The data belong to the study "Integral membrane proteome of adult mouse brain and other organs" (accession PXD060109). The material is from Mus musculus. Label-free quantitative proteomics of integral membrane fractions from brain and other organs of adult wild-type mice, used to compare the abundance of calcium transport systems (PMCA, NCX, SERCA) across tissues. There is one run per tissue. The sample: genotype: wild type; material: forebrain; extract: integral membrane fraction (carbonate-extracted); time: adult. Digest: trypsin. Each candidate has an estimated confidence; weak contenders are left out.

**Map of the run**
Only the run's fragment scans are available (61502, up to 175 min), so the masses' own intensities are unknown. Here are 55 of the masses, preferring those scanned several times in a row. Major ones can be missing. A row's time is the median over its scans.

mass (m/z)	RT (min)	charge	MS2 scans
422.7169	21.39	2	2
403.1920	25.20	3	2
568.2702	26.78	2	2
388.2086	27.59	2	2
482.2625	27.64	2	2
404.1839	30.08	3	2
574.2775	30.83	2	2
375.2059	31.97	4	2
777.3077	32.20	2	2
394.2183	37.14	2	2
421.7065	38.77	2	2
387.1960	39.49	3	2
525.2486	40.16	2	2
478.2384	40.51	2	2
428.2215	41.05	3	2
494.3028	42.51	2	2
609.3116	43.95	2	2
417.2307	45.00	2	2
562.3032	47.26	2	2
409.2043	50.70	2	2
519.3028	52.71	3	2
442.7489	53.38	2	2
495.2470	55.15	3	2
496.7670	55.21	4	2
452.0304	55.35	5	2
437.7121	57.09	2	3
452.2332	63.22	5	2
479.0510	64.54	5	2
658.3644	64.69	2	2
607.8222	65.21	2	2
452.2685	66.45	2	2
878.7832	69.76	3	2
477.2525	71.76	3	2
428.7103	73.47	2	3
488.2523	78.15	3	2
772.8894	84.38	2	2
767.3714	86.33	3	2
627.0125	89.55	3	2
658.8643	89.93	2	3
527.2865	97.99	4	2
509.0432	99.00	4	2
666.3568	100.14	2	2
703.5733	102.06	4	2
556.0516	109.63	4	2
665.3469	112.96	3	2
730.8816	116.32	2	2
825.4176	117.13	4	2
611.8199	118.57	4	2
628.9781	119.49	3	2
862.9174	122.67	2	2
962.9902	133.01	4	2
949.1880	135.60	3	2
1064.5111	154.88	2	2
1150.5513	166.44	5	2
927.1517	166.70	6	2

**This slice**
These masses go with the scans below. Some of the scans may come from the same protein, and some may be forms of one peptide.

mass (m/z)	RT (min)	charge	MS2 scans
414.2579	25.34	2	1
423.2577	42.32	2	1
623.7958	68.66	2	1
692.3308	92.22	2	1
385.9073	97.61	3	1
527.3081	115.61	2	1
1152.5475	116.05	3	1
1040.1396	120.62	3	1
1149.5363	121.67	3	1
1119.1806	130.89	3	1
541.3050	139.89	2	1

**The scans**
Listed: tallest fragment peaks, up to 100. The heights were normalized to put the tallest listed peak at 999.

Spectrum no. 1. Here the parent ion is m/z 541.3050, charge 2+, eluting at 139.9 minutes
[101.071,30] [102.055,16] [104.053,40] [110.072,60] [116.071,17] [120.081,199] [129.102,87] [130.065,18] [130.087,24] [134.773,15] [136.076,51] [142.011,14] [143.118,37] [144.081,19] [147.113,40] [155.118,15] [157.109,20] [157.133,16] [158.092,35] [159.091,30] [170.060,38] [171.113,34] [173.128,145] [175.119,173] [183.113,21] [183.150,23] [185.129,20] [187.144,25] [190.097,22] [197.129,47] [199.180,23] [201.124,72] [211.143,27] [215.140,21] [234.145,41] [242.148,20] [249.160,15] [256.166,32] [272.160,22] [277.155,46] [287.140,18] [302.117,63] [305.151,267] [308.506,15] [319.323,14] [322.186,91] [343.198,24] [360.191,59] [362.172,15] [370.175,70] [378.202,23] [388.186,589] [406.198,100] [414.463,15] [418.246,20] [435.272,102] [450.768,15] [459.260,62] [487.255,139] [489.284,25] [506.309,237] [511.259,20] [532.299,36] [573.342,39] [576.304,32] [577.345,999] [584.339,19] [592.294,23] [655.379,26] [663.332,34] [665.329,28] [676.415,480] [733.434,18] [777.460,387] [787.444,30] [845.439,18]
Rank 1: [Formyl]-YLTVAAIFR
Assignment confidence: 90%
Annotation:
175.119 y1+
322.186 y2+
435.272 y3+
506.309 y4+
577.345 y5+
676.415 y6+
777.460 y7+
305.151 b2+
406.198 b3+
576.304 b5+
157.109 y1-H2O+
158.092 y1-NH3+
418.246 y3-NH3+
489.284 y4-NH3+
287.140 b2-H2O+
388.186 b3-H2O+
487.255 b4-H2O+
277.155 a2+
378.202 a3+
532.299 p-H2O++
143.118 int VA-CO
157.133 int AI-CO
171.113 int VA
173.128 int TV-CO
183.113 int TV-H2O
185.129 int AI
187.144 int LT-CO
197.129 int LT-H2O
201.124 int TV
215.140 int LT
242.148 int VAA
256.166 int AAI
272.160 int TVA
343.198 int TVAA
120.081 imm F
136.076 imm Y

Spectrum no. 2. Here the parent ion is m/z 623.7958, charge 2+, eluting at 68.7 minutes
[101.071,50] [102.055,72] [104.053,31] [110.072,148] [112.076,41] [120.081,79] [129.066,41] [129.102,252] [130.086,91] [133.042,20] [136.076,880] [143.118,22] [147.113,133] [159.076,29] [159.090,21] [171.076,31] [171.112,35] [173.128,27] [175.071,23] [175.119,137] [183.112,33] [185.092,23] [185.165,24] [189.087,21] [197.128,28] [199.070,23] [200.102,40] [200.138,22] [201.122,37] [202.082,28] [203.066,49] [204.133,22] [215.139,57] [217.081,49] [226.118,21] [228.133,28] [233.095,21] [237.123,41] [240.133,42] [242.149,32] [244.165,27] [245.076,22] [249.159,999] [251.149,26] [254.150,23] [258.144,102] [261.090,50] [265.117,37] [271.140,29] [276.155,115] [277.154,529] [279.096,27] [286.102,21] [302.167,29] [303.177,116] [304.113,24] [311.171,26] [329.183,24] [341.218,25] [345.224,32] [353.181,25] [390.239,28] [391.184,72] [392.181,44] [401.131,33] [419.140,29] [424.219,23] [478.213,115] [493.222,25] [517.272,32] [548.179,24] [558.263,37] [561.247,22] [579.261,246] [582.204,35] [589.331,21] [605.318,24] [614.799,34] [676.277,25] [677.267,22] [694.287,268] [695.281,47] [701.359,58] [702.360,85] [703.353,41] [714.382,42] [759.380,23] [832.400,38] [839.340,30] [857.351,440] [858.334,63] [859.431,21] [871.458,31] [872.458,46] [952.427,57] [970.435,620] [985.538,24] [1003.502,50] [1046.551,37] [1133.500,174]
Rank 1: IYLYDTSDEK
Assignment confidence: 99%
Annotation:
147.113 y1+
276.155 y2+
391.184 y3+
478.213 y4+
579.261 y5+
694.287 y6+
857.351 y7+
970.435 y8+
1133.500 y9+
277.154 b2+
390.239 b3+
129.102 y1-H2O+
130.086 y1-NH3+
258.144 y2-H2O+
561.247 y5-H2O+
676.277 y6-H2O+
677.267 y6-NH3+
839.340 y7-H2O+
952.427 y8-H2O+
249.159 a2+
171.076 int TS-H2O
175.071 int SD-CO
189.087 int TS
199.070 int DT-H2O
203.066 int SD
217.081 int DT
245.076 int DE
279.096 int YD
286.102 int DTS-H2O
304.113 int DTS
392.181 int LYD
419.140 int DTSD
102.055 imm E
136.076 imm Y

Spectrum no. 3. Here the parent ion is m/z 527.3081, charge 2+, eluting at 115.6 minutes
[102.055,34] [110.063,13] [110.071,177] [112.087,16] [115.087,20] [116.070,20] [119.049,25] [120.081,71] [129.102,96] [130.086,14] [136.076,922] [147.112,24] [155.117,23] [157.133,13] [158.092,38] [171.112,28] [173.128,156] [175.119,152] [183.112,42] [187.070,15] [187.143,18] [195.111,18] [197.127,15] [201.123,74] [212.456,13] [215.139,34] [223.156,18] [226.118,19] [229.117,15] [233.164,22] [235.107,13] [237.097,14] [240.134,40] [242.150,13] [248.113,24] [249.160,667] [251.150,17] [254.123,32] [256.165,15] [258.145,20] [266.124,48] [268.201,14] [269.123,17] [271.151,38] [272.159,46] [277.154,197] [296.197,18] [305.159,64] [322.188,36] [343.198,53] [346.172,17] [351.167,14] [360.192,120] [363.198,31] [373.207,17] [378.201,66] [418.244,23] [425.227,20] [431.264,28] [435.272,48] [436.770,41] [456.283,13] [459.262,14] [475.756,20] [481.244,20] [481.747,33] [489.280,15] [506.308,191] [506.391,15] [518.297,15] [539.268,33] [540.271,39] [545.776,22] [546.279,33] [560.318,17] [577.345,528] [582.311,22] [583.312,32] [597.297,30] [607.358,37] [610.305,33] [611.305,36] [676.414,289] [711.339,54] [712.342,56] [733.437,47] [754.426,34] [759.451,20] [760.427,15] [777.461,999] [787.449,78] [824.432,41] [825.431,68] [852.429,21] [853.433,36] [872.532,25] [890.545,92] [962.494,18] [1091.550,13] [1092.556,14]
Compared with scan 1, the neutral mass is about 27.99 Da lighter. The peaks in common include scan 1's y1+, y2+, y3+, y4+, y5+, y6+ and y7+. Moved by the same mass: that scan's b2+ to 277.154, b3+ to 378.201.
Rank 1: YLTVAAIFR
Assignment confidence: 99%
Annotation:
175.119 y1+
322.188 y2+
435.272 y3+
506.308 y4+
577.345 y5+
676.414 y6+
777.461 y7+
890.545 y8+
277.154 b2+
378.201 b3+
158.092 y1-NH3+
305.159 y2-NH3+
418.244 y3-NH3+
489.280 y4-NH3+
560.318 y5-NH3+
759.451 y7-H2O+
760.427 y7-NH3+
872.532 y8-H2O+
436.770 y8-H2O++
360.192 b3-H2O+
459.262 b4-H2O+
249.160 a2+
171.112 int VA
173.128 int TV-CO
183.112 int TV-H2O
187.143 int LT-CO
197.127 int LT-H2O
201.123 int TV
215.139 int LT
242.150 int VAA
256.165 int AAI
272.159 int TVA
343.198 int TVAA
112.087 imm R-NH3
120.081 imm F
136.076 imm Y
Likely also present: NRPGNALEKEVESIGAHLNAYSTR, charge 5, m/z 526.07; its peaks: b2+ 271.151, y3+ 363.198, b4+ 425.227, b5+ 539.268, y5+ 597.297, b6+ 610.305, y6+ 711.339, b8+ 852.429

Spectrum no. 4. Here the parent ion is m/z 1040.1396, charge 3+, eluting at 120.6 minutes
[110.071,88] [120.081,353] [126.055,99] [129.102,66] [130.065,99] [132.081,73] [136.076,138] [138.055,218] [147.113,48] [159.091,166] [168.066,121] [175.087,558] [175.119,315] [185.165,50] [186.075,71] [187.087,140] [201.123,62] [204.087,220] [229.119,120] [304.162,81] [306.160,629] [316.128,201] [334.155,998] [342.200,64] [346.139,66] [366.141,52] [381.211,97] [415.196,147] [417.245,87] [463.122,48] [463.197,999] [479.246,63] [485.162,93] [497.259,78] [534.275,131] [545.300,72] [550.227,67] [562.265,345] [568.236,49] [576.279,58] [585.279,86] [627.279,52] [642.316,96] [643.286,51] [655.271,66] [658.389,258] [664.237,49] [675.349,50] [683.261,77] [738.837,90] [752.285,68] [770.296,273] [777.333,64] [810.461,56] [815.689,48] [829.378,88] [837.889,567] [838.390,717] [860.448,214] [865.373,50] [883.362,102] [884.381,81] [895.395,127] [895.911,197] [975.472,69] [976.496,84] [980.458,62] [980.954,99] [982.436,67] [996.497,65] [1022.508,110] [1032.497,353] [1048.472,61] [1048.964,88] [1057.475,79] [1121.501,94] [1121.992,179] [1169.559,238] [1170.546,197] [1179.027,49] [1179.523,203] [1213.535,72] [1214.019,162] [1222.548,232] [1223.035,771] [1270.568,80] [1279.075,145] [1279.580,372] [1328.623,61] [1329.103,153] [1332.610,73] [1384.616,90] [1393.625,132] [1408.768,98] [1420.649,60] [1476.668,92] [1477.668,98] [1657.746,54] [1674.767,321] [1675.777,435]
Rank 1: FWEVISDEH[Oxidation]GIDPTGSYHGDSDLQLER
Assignment confidence: 70%
Annotation:
175.119 y1+
304.162 y2+
417.245 y3+
545.300 y4+
658.389 y5+
860.448 y7+
975.472 y8+
1032.497 y9+
1169.559 y10+
585.279 y10++
1332.610 y11+
1476.668 y13+
738.837 y13++
1674.767 y15+
837.889 y15++
895.395 y16++
980.458 y18++
1121.501 y20++
1179.027 y21++
1222.548 y22++
1279.075 y23++
1328.623 y24++
334.155 b2+
463.197 b3+
562.265 b4+
675.349 b5+
576.279 y10-H2O++
1657.746 y15-NH3+
829.378 y15-NH3++
1048.472 y19-NH3++
1213.535 y22-H2O++
1214.019 y22-NH3++
1270.568 y23-NH3++
1384.616 y25-NH3++
1477.668 y26-NH3++
306.160 a2+
201.123 int IS
229.119 int EV
316.128 int WE
342.200 int EVI
415.196 int WEV
485.162 int SDEH[Oxidation]
643.286 int PTGSYH
110.071 imm H
120.081 imm F
136.076 imm Y
159.091 imm W
838.390 y15++ isotope
980.954 y18++ isotope
1279.580 y23++ isotope
1675.777 y15+ isotope

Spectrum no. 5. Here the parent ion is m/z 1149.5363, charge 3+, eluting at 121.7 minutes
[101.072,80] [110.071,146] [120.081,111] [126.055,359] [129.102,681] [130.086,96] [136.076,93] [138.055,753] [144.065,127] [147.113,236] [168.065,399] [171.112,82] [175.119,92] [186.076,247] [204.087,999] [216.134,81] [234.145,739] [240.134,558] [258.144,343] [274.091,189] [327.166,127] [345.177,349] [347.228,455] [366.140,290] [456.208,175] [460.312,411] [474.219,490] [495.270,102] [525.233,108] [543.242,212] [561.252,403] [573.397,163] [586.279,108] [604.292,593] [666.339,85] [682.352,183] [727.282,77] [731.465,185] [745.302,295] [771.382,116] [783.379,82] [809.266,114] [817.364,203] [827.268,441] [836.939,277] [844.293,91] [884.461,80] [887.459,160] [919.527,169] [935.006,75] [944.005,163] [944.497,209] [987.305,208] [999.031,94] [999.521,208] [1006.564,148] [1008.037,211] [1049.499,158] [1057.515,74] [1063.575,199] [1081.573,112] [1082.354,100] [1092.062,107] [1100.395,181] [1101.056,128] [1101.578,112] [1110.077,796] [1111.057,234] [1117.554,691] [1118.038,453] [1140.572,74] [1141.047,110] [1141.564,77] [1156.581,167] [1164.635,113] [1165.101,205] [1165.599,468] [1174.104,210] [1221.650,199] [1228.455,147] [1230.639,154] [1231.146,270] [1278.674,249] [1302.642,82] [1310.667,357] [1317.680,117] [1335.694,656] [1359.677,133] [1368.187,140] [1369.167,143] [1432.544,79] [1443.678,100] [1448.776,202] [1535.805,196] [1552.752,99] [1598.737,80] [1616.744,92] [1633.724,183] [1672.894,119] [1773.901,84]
Rank 1: KESESC[Trioxidation]DC[Carbamidomethyl]LQGFQLTHSLGGGTGSGMGTLLISK
Assignment confidence: 90%
Annotation:
147.113 y1+
234.145 y2+
347.228 y3+
460.312 y4+
573.397 y5+
731.465 y7+
919.527 y9+
1006.564 y10+
1063.575 y11+
1164.635 y12+
1221.650 y13+
1278.674 y14+
1335.694 y15+
1448.776 y16+
1535.805 y17+
1672.894 y18+
836.939 y18++
1773.901 y19+
887.459 y19++
944.005 y20++
1008.037 y21++
1081.573 y22++
1110.077 y23++
1174.104 y24++
1230.639 y25++
1310.667 y26++
1368.187 y27++
1443.678 y28++
258.144 b2+
345.177 b3+
474.219 b4+
561.252 b5+
827.268 b7+
987.305 b8+
1100.395 b9+
1228.455 b10+
1432.544 b12+
129.102 y1-H2O+
130.086 y1-NH3+
216.134 y2-H2O+
495.270 y10-NH3++
1317.680 y15-H2O+
935.006 y20-H2O++
999.031 y21-H2O++
999.521 y21-NH3++
1101.056 y23-H2O++
1101.578 y23-NH3++
1165.101 y24-H2O++
1165.599 y24-NH3++
1359.677 y27-NH3++
240.134 b2-H2O+
327.166 b3-H2O+
456.208 b4-H2O+
543.242 b5-H2O+
809.266 b7-H2O+
1598.737 b31-NH3++
171.112 int LG
101.072 imm Q
110.071 imm H
120.081 imm F
1231.146 y25++ isotope

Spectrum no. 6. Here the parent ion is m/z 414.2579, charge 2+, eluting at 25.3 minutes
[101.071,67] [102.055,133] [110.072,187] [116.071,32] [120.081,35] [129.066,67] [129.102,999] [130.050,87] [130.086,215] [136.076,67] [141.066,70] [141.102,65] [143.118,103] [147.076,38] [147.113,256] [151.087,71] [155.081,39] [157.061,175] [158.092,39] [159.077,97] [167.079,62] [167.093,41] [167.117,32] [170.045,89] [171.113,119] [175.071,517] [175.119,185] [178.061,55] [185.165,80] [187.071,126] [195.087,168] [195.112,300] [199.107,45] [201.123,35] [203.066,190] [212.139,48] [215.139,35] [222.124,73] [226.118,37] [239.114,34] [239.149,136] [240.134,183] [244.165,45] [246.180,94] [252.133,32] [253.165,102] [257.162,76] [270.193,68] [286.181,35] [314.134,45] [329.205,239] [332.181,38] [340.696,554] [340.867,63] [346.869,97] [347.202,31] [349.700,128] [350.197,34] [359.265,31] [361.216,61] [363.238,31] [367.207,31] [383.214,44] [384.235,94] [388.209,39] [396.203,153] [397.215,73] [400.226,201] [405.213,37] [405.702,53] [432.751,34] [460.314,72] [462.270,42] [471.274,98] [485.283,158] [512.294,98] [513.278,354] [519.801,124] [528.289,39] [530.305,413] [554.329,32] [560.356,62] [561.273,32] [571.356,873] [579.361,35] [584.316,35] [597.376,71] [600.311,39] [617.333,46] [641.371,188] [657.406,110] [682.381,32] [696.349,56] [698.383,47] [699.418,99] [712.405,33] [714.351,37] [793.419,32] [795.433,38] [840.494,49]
Rank 1: KQPISVR
Assignment confidence: 99%
Annotation:
175.119 y1+
361.216 y3+
571.356 y5+
286.181 y5++
699.418 y6+
257.162 b2+
554.329 b5+
158.092 y1-NH3+
682.381 y6-NH3+
239.149 b2-H2O+
240.134 b2-NH3+
101.071 imm Q

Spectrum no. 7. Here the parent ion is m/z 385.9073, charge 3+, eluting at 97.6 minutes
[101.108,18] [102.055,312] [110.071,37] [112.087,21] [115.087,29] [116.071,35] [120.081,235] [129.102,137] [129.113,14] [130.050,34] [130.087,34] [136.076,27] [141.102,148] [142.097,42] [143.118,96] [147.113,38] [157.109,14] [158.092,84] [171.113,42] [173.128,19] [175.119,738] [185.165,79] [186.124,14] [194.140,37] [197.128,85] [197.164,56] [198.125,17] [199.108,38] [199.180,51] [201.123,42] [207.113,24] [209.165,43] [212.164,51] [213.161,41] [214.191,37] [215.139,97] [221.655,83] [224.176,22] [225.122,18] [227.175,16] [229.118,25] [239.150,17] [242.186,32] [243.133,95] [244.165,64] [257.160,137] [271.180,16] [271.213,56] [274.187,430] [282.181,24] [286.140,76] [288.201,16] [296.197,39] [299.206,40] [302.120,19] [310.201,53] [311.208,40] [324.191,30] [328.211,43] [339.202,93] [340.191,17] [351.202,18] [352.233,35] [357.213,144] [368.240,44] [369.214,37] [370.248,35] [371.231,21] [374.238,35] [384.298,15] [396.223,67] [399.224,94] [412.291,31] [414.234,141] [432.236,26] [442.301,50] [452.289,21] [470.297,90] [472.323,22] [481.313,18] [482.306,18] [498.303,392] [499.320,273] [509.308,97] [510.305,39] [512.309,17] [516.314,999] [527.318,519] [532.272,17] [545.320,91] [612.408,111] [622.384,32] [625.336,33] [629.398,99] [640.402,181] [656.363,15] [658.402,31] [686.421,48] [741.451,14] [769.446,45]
Rank 1: KLDIGLELVR
Assignment confidence: 99%
Annotation:
175.119 y1+
274.187 y2+
194.140 y3++
516.314 y4+
629.398 y5+
686.421 y6+
242.186 b2+
357.213 b3+
470.297 b4+
527.318 b5+
640.402 b6+
769.446 b7+
157.109 y1-H2O+
158.092 y1-NH3+
257.160 y2-NH3+
370.248 y3-NH3+
498.303 y4-H2O+
224.176 b2-H2O+
339.202 b3-H2O+
452.289 b4-H2O+
509.308 b5-H2O+
101.108 a1+
214.191 a2+
442.301 a4+
499.320 a5+
612.408 a6+
741.451 a7+
143.118 int IG-CO
171.113 int IG
185.165 int LV-CO
201.123 int LD-CO
213.161 int LV
215.139 int LE-CO
225.122 int LE-H2O
229.118 int LD
243.133 int LE
286.140 int DIG
399.224 int LDIG
102.055 imm E
112.087 imm R-NH3
129.113 imm R

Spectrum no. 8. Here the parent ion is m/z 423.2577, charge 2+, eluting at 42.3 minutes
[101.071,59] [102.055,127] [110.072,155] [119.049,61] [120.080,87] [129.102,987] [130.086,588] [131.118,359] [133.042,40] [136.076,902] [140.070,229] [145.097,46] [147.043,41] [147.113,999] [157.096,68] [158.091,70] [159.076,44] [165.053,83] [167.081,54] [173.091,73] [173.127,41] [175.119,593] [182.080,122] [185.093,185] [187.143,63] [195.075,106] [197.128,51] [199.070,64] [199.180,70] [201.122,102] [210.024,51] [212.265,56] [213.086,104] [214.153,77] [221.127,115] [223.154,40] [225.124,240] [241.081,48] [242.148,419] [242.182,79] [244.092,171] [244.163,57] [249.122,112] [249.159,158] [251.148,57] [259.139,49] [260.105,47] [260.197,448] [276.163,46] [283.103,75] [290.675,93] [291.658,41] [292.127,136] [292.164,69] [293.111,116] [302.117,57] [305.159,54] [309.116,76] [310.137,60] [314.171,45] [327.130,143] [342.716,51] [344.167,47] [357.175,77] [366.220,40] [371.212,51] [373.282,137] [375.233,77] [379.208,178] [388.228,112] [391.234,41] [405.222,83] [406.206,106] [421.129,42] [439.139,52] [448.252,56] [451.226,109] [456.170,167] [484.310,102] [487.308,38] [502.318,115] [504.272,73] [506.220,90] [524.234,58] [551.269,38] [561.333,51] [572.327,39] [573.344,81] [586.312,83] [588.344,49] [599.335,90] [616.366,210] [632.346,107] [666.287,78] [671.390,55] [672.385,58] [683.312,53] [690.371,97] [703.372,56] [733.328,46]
Rank 1: KTNEILK
Assignment confidence: 90%
Annotation:
147.113 y1+
260.197 y2+
373.282 y3+
502.318 y4+
616.366 y5+
586.312 b5+
129.102 y1-H2O+
130.086 y1-NH3+
484.310 y4-H2O+
599.335 y5-NH3+
357.175 int NEI
102.055 imm E

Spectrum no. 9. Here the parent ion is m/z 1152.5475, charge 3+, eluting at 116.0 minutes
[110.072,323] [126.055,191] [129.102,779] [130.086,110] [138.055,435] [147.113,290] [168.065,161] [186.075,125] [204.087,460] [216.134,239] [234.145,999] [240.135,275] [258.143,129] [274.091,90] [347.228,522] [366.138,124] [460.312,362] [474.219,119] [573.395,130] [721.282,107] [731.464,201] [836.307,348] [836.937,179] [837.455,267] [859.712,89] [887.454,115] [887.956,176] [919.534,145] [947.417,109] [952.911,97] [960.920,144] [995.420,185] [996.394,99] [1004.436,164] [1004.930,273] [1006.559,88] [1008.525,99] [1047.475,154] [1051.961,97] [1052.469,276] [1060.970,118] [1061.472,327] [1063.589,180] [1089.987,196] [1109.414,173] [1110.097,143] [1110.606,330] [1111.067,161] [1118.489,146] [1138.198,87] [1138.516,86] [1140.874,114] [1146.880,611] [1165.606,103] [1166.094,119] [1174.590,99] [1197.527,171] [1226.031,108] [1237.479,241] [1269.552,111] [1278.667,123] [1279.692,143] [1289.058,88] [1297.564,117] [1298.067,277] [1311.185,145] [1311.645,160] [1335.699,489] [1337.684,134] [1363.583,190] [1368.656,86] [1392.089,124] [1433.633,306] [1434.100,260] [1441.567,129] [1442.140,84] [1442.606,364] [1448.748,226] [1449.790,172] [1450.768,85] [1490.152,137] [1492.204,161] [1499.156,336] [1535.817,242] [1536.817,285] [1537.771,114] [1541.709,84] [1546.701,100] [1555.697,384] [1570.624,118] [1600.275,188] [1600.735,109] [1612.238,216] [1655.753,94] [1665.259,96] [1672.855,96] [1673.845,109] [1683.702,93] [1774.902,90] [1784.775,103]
Compared with scan 5, the neutral mass is about 9.03 Da heavier. The peaks in common include scan 5's y9+, y10+, y11+, y14+, y15+, y17+, y18++ and y19++. Moved by the same mass: scan 5's b7+ to 836.307, b9+ to 1109.414, b10+ to 1237.479, b12+ to 1441.567.
Rank 1: KESESC[Carbamidomethyl]DC[Carbamidomethyl]LQGFQLTHSLGGGTGSGMGTLLISK
Assignment confidence: 99%
Annotation:
147.113 y1+
234.145 y2+
347.228 y3+
460.312 y4+
573.395 y5+
731.464 y7+
919.534 y9+
1006.559 y10+
1063.589 y11+
1278.667 y14+
1335.699 y15+
1535.817 y17+
1672.855 y18+
836.937 y18++
887.454 y19++
258.143 b2+
474.219 b4+
721.282 b6+
836.307 b7+
1109.414 b9+
1237.479 b10+
1441.567 b12+
960.920 b16++
1004.436 b17++
1060.970 b18++
1297.564 b25++
129.102 y1-H2O+
130.086 y1-NH3+
216.134 y2-H2O+
1165.606 y24-NH3++
1655.753 y32-NH3++
240.135 b2-H2O+
995.420 b17-H2O++
1051.961 b18-H2O++
1052.469 b18-NH3++
1289.058 b25-NH3++
1490.152 b29-NH3++
1546.701 b30-NH3++
1146.880 p-NH3+++
110.072 imm H
887.956 y19++ isotope
1004.930 b17++ isotope
1298.067 b25++ isotope
1536.817 y17+ isotope
1673.845 y18+ isotope

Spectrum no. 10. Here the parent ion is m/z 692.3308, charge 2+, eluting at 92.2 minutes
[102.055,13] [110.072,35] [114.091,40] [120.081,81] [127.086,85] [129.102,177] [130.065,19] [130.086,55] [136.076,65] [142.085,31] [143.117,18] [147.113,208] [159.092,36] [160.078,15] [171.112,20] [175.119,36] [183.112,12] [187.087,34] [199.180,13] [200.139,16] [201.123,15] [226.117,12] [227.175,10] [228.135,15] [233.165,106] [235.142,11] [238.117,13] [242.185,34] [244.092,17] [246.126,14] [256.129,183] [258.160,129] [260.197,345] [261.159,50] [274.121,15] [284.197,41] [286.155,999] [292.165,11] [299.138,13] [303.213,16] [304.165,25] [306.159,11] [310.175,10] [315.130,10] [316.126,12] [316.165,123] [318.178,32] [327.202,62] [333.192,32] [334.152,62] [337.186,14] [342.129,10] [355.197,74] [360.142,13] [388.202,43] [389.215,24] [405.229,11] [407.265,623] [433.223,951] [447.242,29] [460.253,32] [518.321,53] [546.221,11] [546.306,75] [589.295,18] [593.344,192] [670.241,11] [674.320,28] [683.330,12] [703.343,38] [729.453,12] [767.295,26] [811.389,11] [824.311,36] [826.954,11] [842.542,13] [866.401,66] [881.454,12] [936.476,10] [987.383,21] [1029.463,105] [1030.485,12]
Rank 1: [Formyl]-INVYYNEAAGNK
Assignment confidence: 85%
Annotation:
147.113 y1+
261.159 y2+
318.178 y3+
389.215 y4+
460.253 y5+
589.295 y6+
703.343 y7+
866.401 y8+
1029.463 y9+
142.085 b1+
256.129 b2+
355.197 b3+
129.102 y1-H2O+
130.086 y1-NH3+
238.117 b2-H2O+
337.186 b3-H2O+
114.091 a1+
228.135 a2+
327.202 a3+
683.330 p-H2O++
102.055 imm E
136.076 imm Y

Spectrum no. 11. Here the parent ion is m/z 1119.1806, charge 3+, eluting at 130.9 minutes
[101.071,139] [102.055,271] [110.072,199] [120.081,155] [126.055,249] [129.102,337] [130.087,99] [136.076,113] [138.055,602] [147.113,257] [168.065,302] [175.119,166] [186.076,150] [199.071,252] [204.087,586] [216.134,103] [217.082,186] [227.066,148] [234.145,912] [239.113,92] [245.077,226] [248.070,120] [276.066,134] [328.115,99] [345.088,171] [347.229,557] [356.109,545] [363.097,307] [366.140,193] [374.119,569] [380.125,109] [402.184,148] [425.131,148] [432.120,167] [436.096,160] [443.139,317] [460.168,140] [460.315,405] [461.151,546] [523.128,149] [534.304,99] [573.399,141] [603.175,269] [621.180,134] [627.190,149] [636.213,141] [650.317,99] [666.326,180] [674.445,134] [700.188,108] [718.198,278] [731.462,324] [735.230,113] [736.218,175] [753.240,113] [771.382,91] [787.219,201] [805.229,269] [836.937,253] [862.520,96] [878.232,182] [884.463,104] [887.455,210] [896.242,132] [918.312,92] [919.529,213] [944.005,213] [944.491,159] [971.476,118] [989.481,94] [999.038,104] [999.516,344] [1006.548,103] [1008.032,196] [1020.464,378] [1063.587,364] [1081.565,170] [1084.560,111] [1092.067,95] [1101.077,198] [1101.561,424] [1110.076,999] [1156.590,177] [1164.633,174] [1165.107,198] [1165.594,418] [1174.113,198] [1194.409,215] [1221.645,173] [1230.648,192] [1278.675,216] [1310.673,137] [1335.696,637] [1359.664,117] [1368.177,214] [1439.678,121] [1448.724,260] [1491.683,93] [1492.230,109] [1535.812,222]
Compared with scan 9, the neutral mass is about 100.10 Da lighter. Recurring here: that scan's y9+, y10+, y11+, y14+, y15+, y17+, y18++ and y19++. Shifted by that mass: scan 9's b4+ to 374.119 (b3+ here), b6+ to 621.180 (b5+ here), b7+ to 736.218 (b6+ here).
Rank 1: [Formyl]-ESESC[Carbamidomethyl]DC[Carbamidomethyl]LQGFQLTHSLGGGTGSGMGTLLISK
Assignment confidence: 85%
Annotation:
147.113 y1+
234.145 y2+
347.229 y3+
460.315 y4+
573.399 y5+
674.445 y6+
731.462 y7+
919.529 y9+
1006.548 y10+
1063.587 y11+
1164.633 y12+
1221.645 y13+
1278.675 y14+
1335.696 y15+
1535.812 y17+
836.937 y18++
887.455 y19++
944.005 y20++
1008.032 y21++
1081.565 y22++
1110.076 y23++
1174.113 y24++
1230.648 y25++
1310.673 y26++
1368.177 y27++
245.077 b2+
374.119 b3+
461.151 b4+
621.180 b5+
736.218 b6+
896.242 b7+
1194.409 b10+
129.102 y1-H2O+
130.087 y1-NH3+
216.134 y2-H2O+
999.038 y21-H2O++
999.516 y21-NH3++
1101.077 y23-H2O++
1101.561 y23-NH3++
1165.107 y24-H2O++
1165.594 y24-NH3++
1359.664 y27-NH3++
1439.678 y28-NH3++
227.066 b2-H2O+
356.109 b3-H2O+
443.139 b4-H2O+
603.175 b5-H2O+
718.198 b6-H2O+
878.232 b7-H2O+
217.082 a2+
239.113 int TH
248.070 int SC[Carbamidomethyl]
276.066 int C[Carbamidomethyl]D
345.088 int SC[Carbamidomethyl]D-H2O
363.097 int SC[Carbamidomethyl]D
402.184 int C[Carbamidomethyl]LQ
436.096 int C[Carbamidomethyl]DC[Carbamidomethyl]
523.128 int SC[Carbamidomethyl]DC[Carbamidomethyl]
101.071 imm Q
102.055 imm E
110.072 imm H
120.081 imm F

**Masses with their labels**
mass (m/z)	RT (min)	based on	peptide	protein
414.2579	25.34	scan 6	KQPISVR	Tdrkh
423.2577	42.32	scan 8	KTNEILK	Abcc9
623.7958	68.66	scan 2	IYLYDTSDEK	Tdrkh
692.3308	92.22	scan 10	[Formyl]-INVYYNEAAGNK	Tubb2a
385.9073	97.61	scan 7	KLDIGLELVR	Tdrkh
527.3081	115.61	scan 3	YLTVAAIFR	Tubb2a (or a close relative)
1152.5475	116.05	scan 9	KESESC[Carbamidomethyl]DC[Carbamidomethyl]LQGFQLTHSLGGGTGSGMGTLLISK	Tubb2a (or a close relative)
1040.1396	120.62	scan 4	FWEVISDEH[Oxidation]GIDPTGSYHGDSDLQLER (uncertain)	Tubb2a (or a close relative), if the peptide is right
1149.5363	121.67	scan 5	KESESC[Trioxidation]DC[Carbamidomethyl]LQGFQLTHSLGGGTGSGMGTLLISK	Tubb2a (or a close relative)
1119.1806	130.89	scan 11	[Formyl]-ESESC[Carbamidomethyl]DC[Carbamidomethyl]LQGFQLTHSLGGGTGSGMGTLLISK	Tubb2a (or a close relative)
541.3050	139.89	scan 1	[Formyl]-YLTVAAIFR	Tubb2a (or a close relative)

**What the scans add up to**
- Scans 1, 3, 5, 9, 10 and 11: 4 peptides of Tubulin beta-2A chain (Tubb2a, Q7TMM9). These scans cover residues 47-58, 122-154 and 310-318 of its 445 residues. 3 of the peptides could also come from a close relative. Scan 4 may belong here too.
- Scans 2, 6 and 7: 3 peptides of Tudor and KH domain-containing protein (Tdrkh, Q80VL1). These scans cover residues 215-221 and 469-488 of its 560 residues.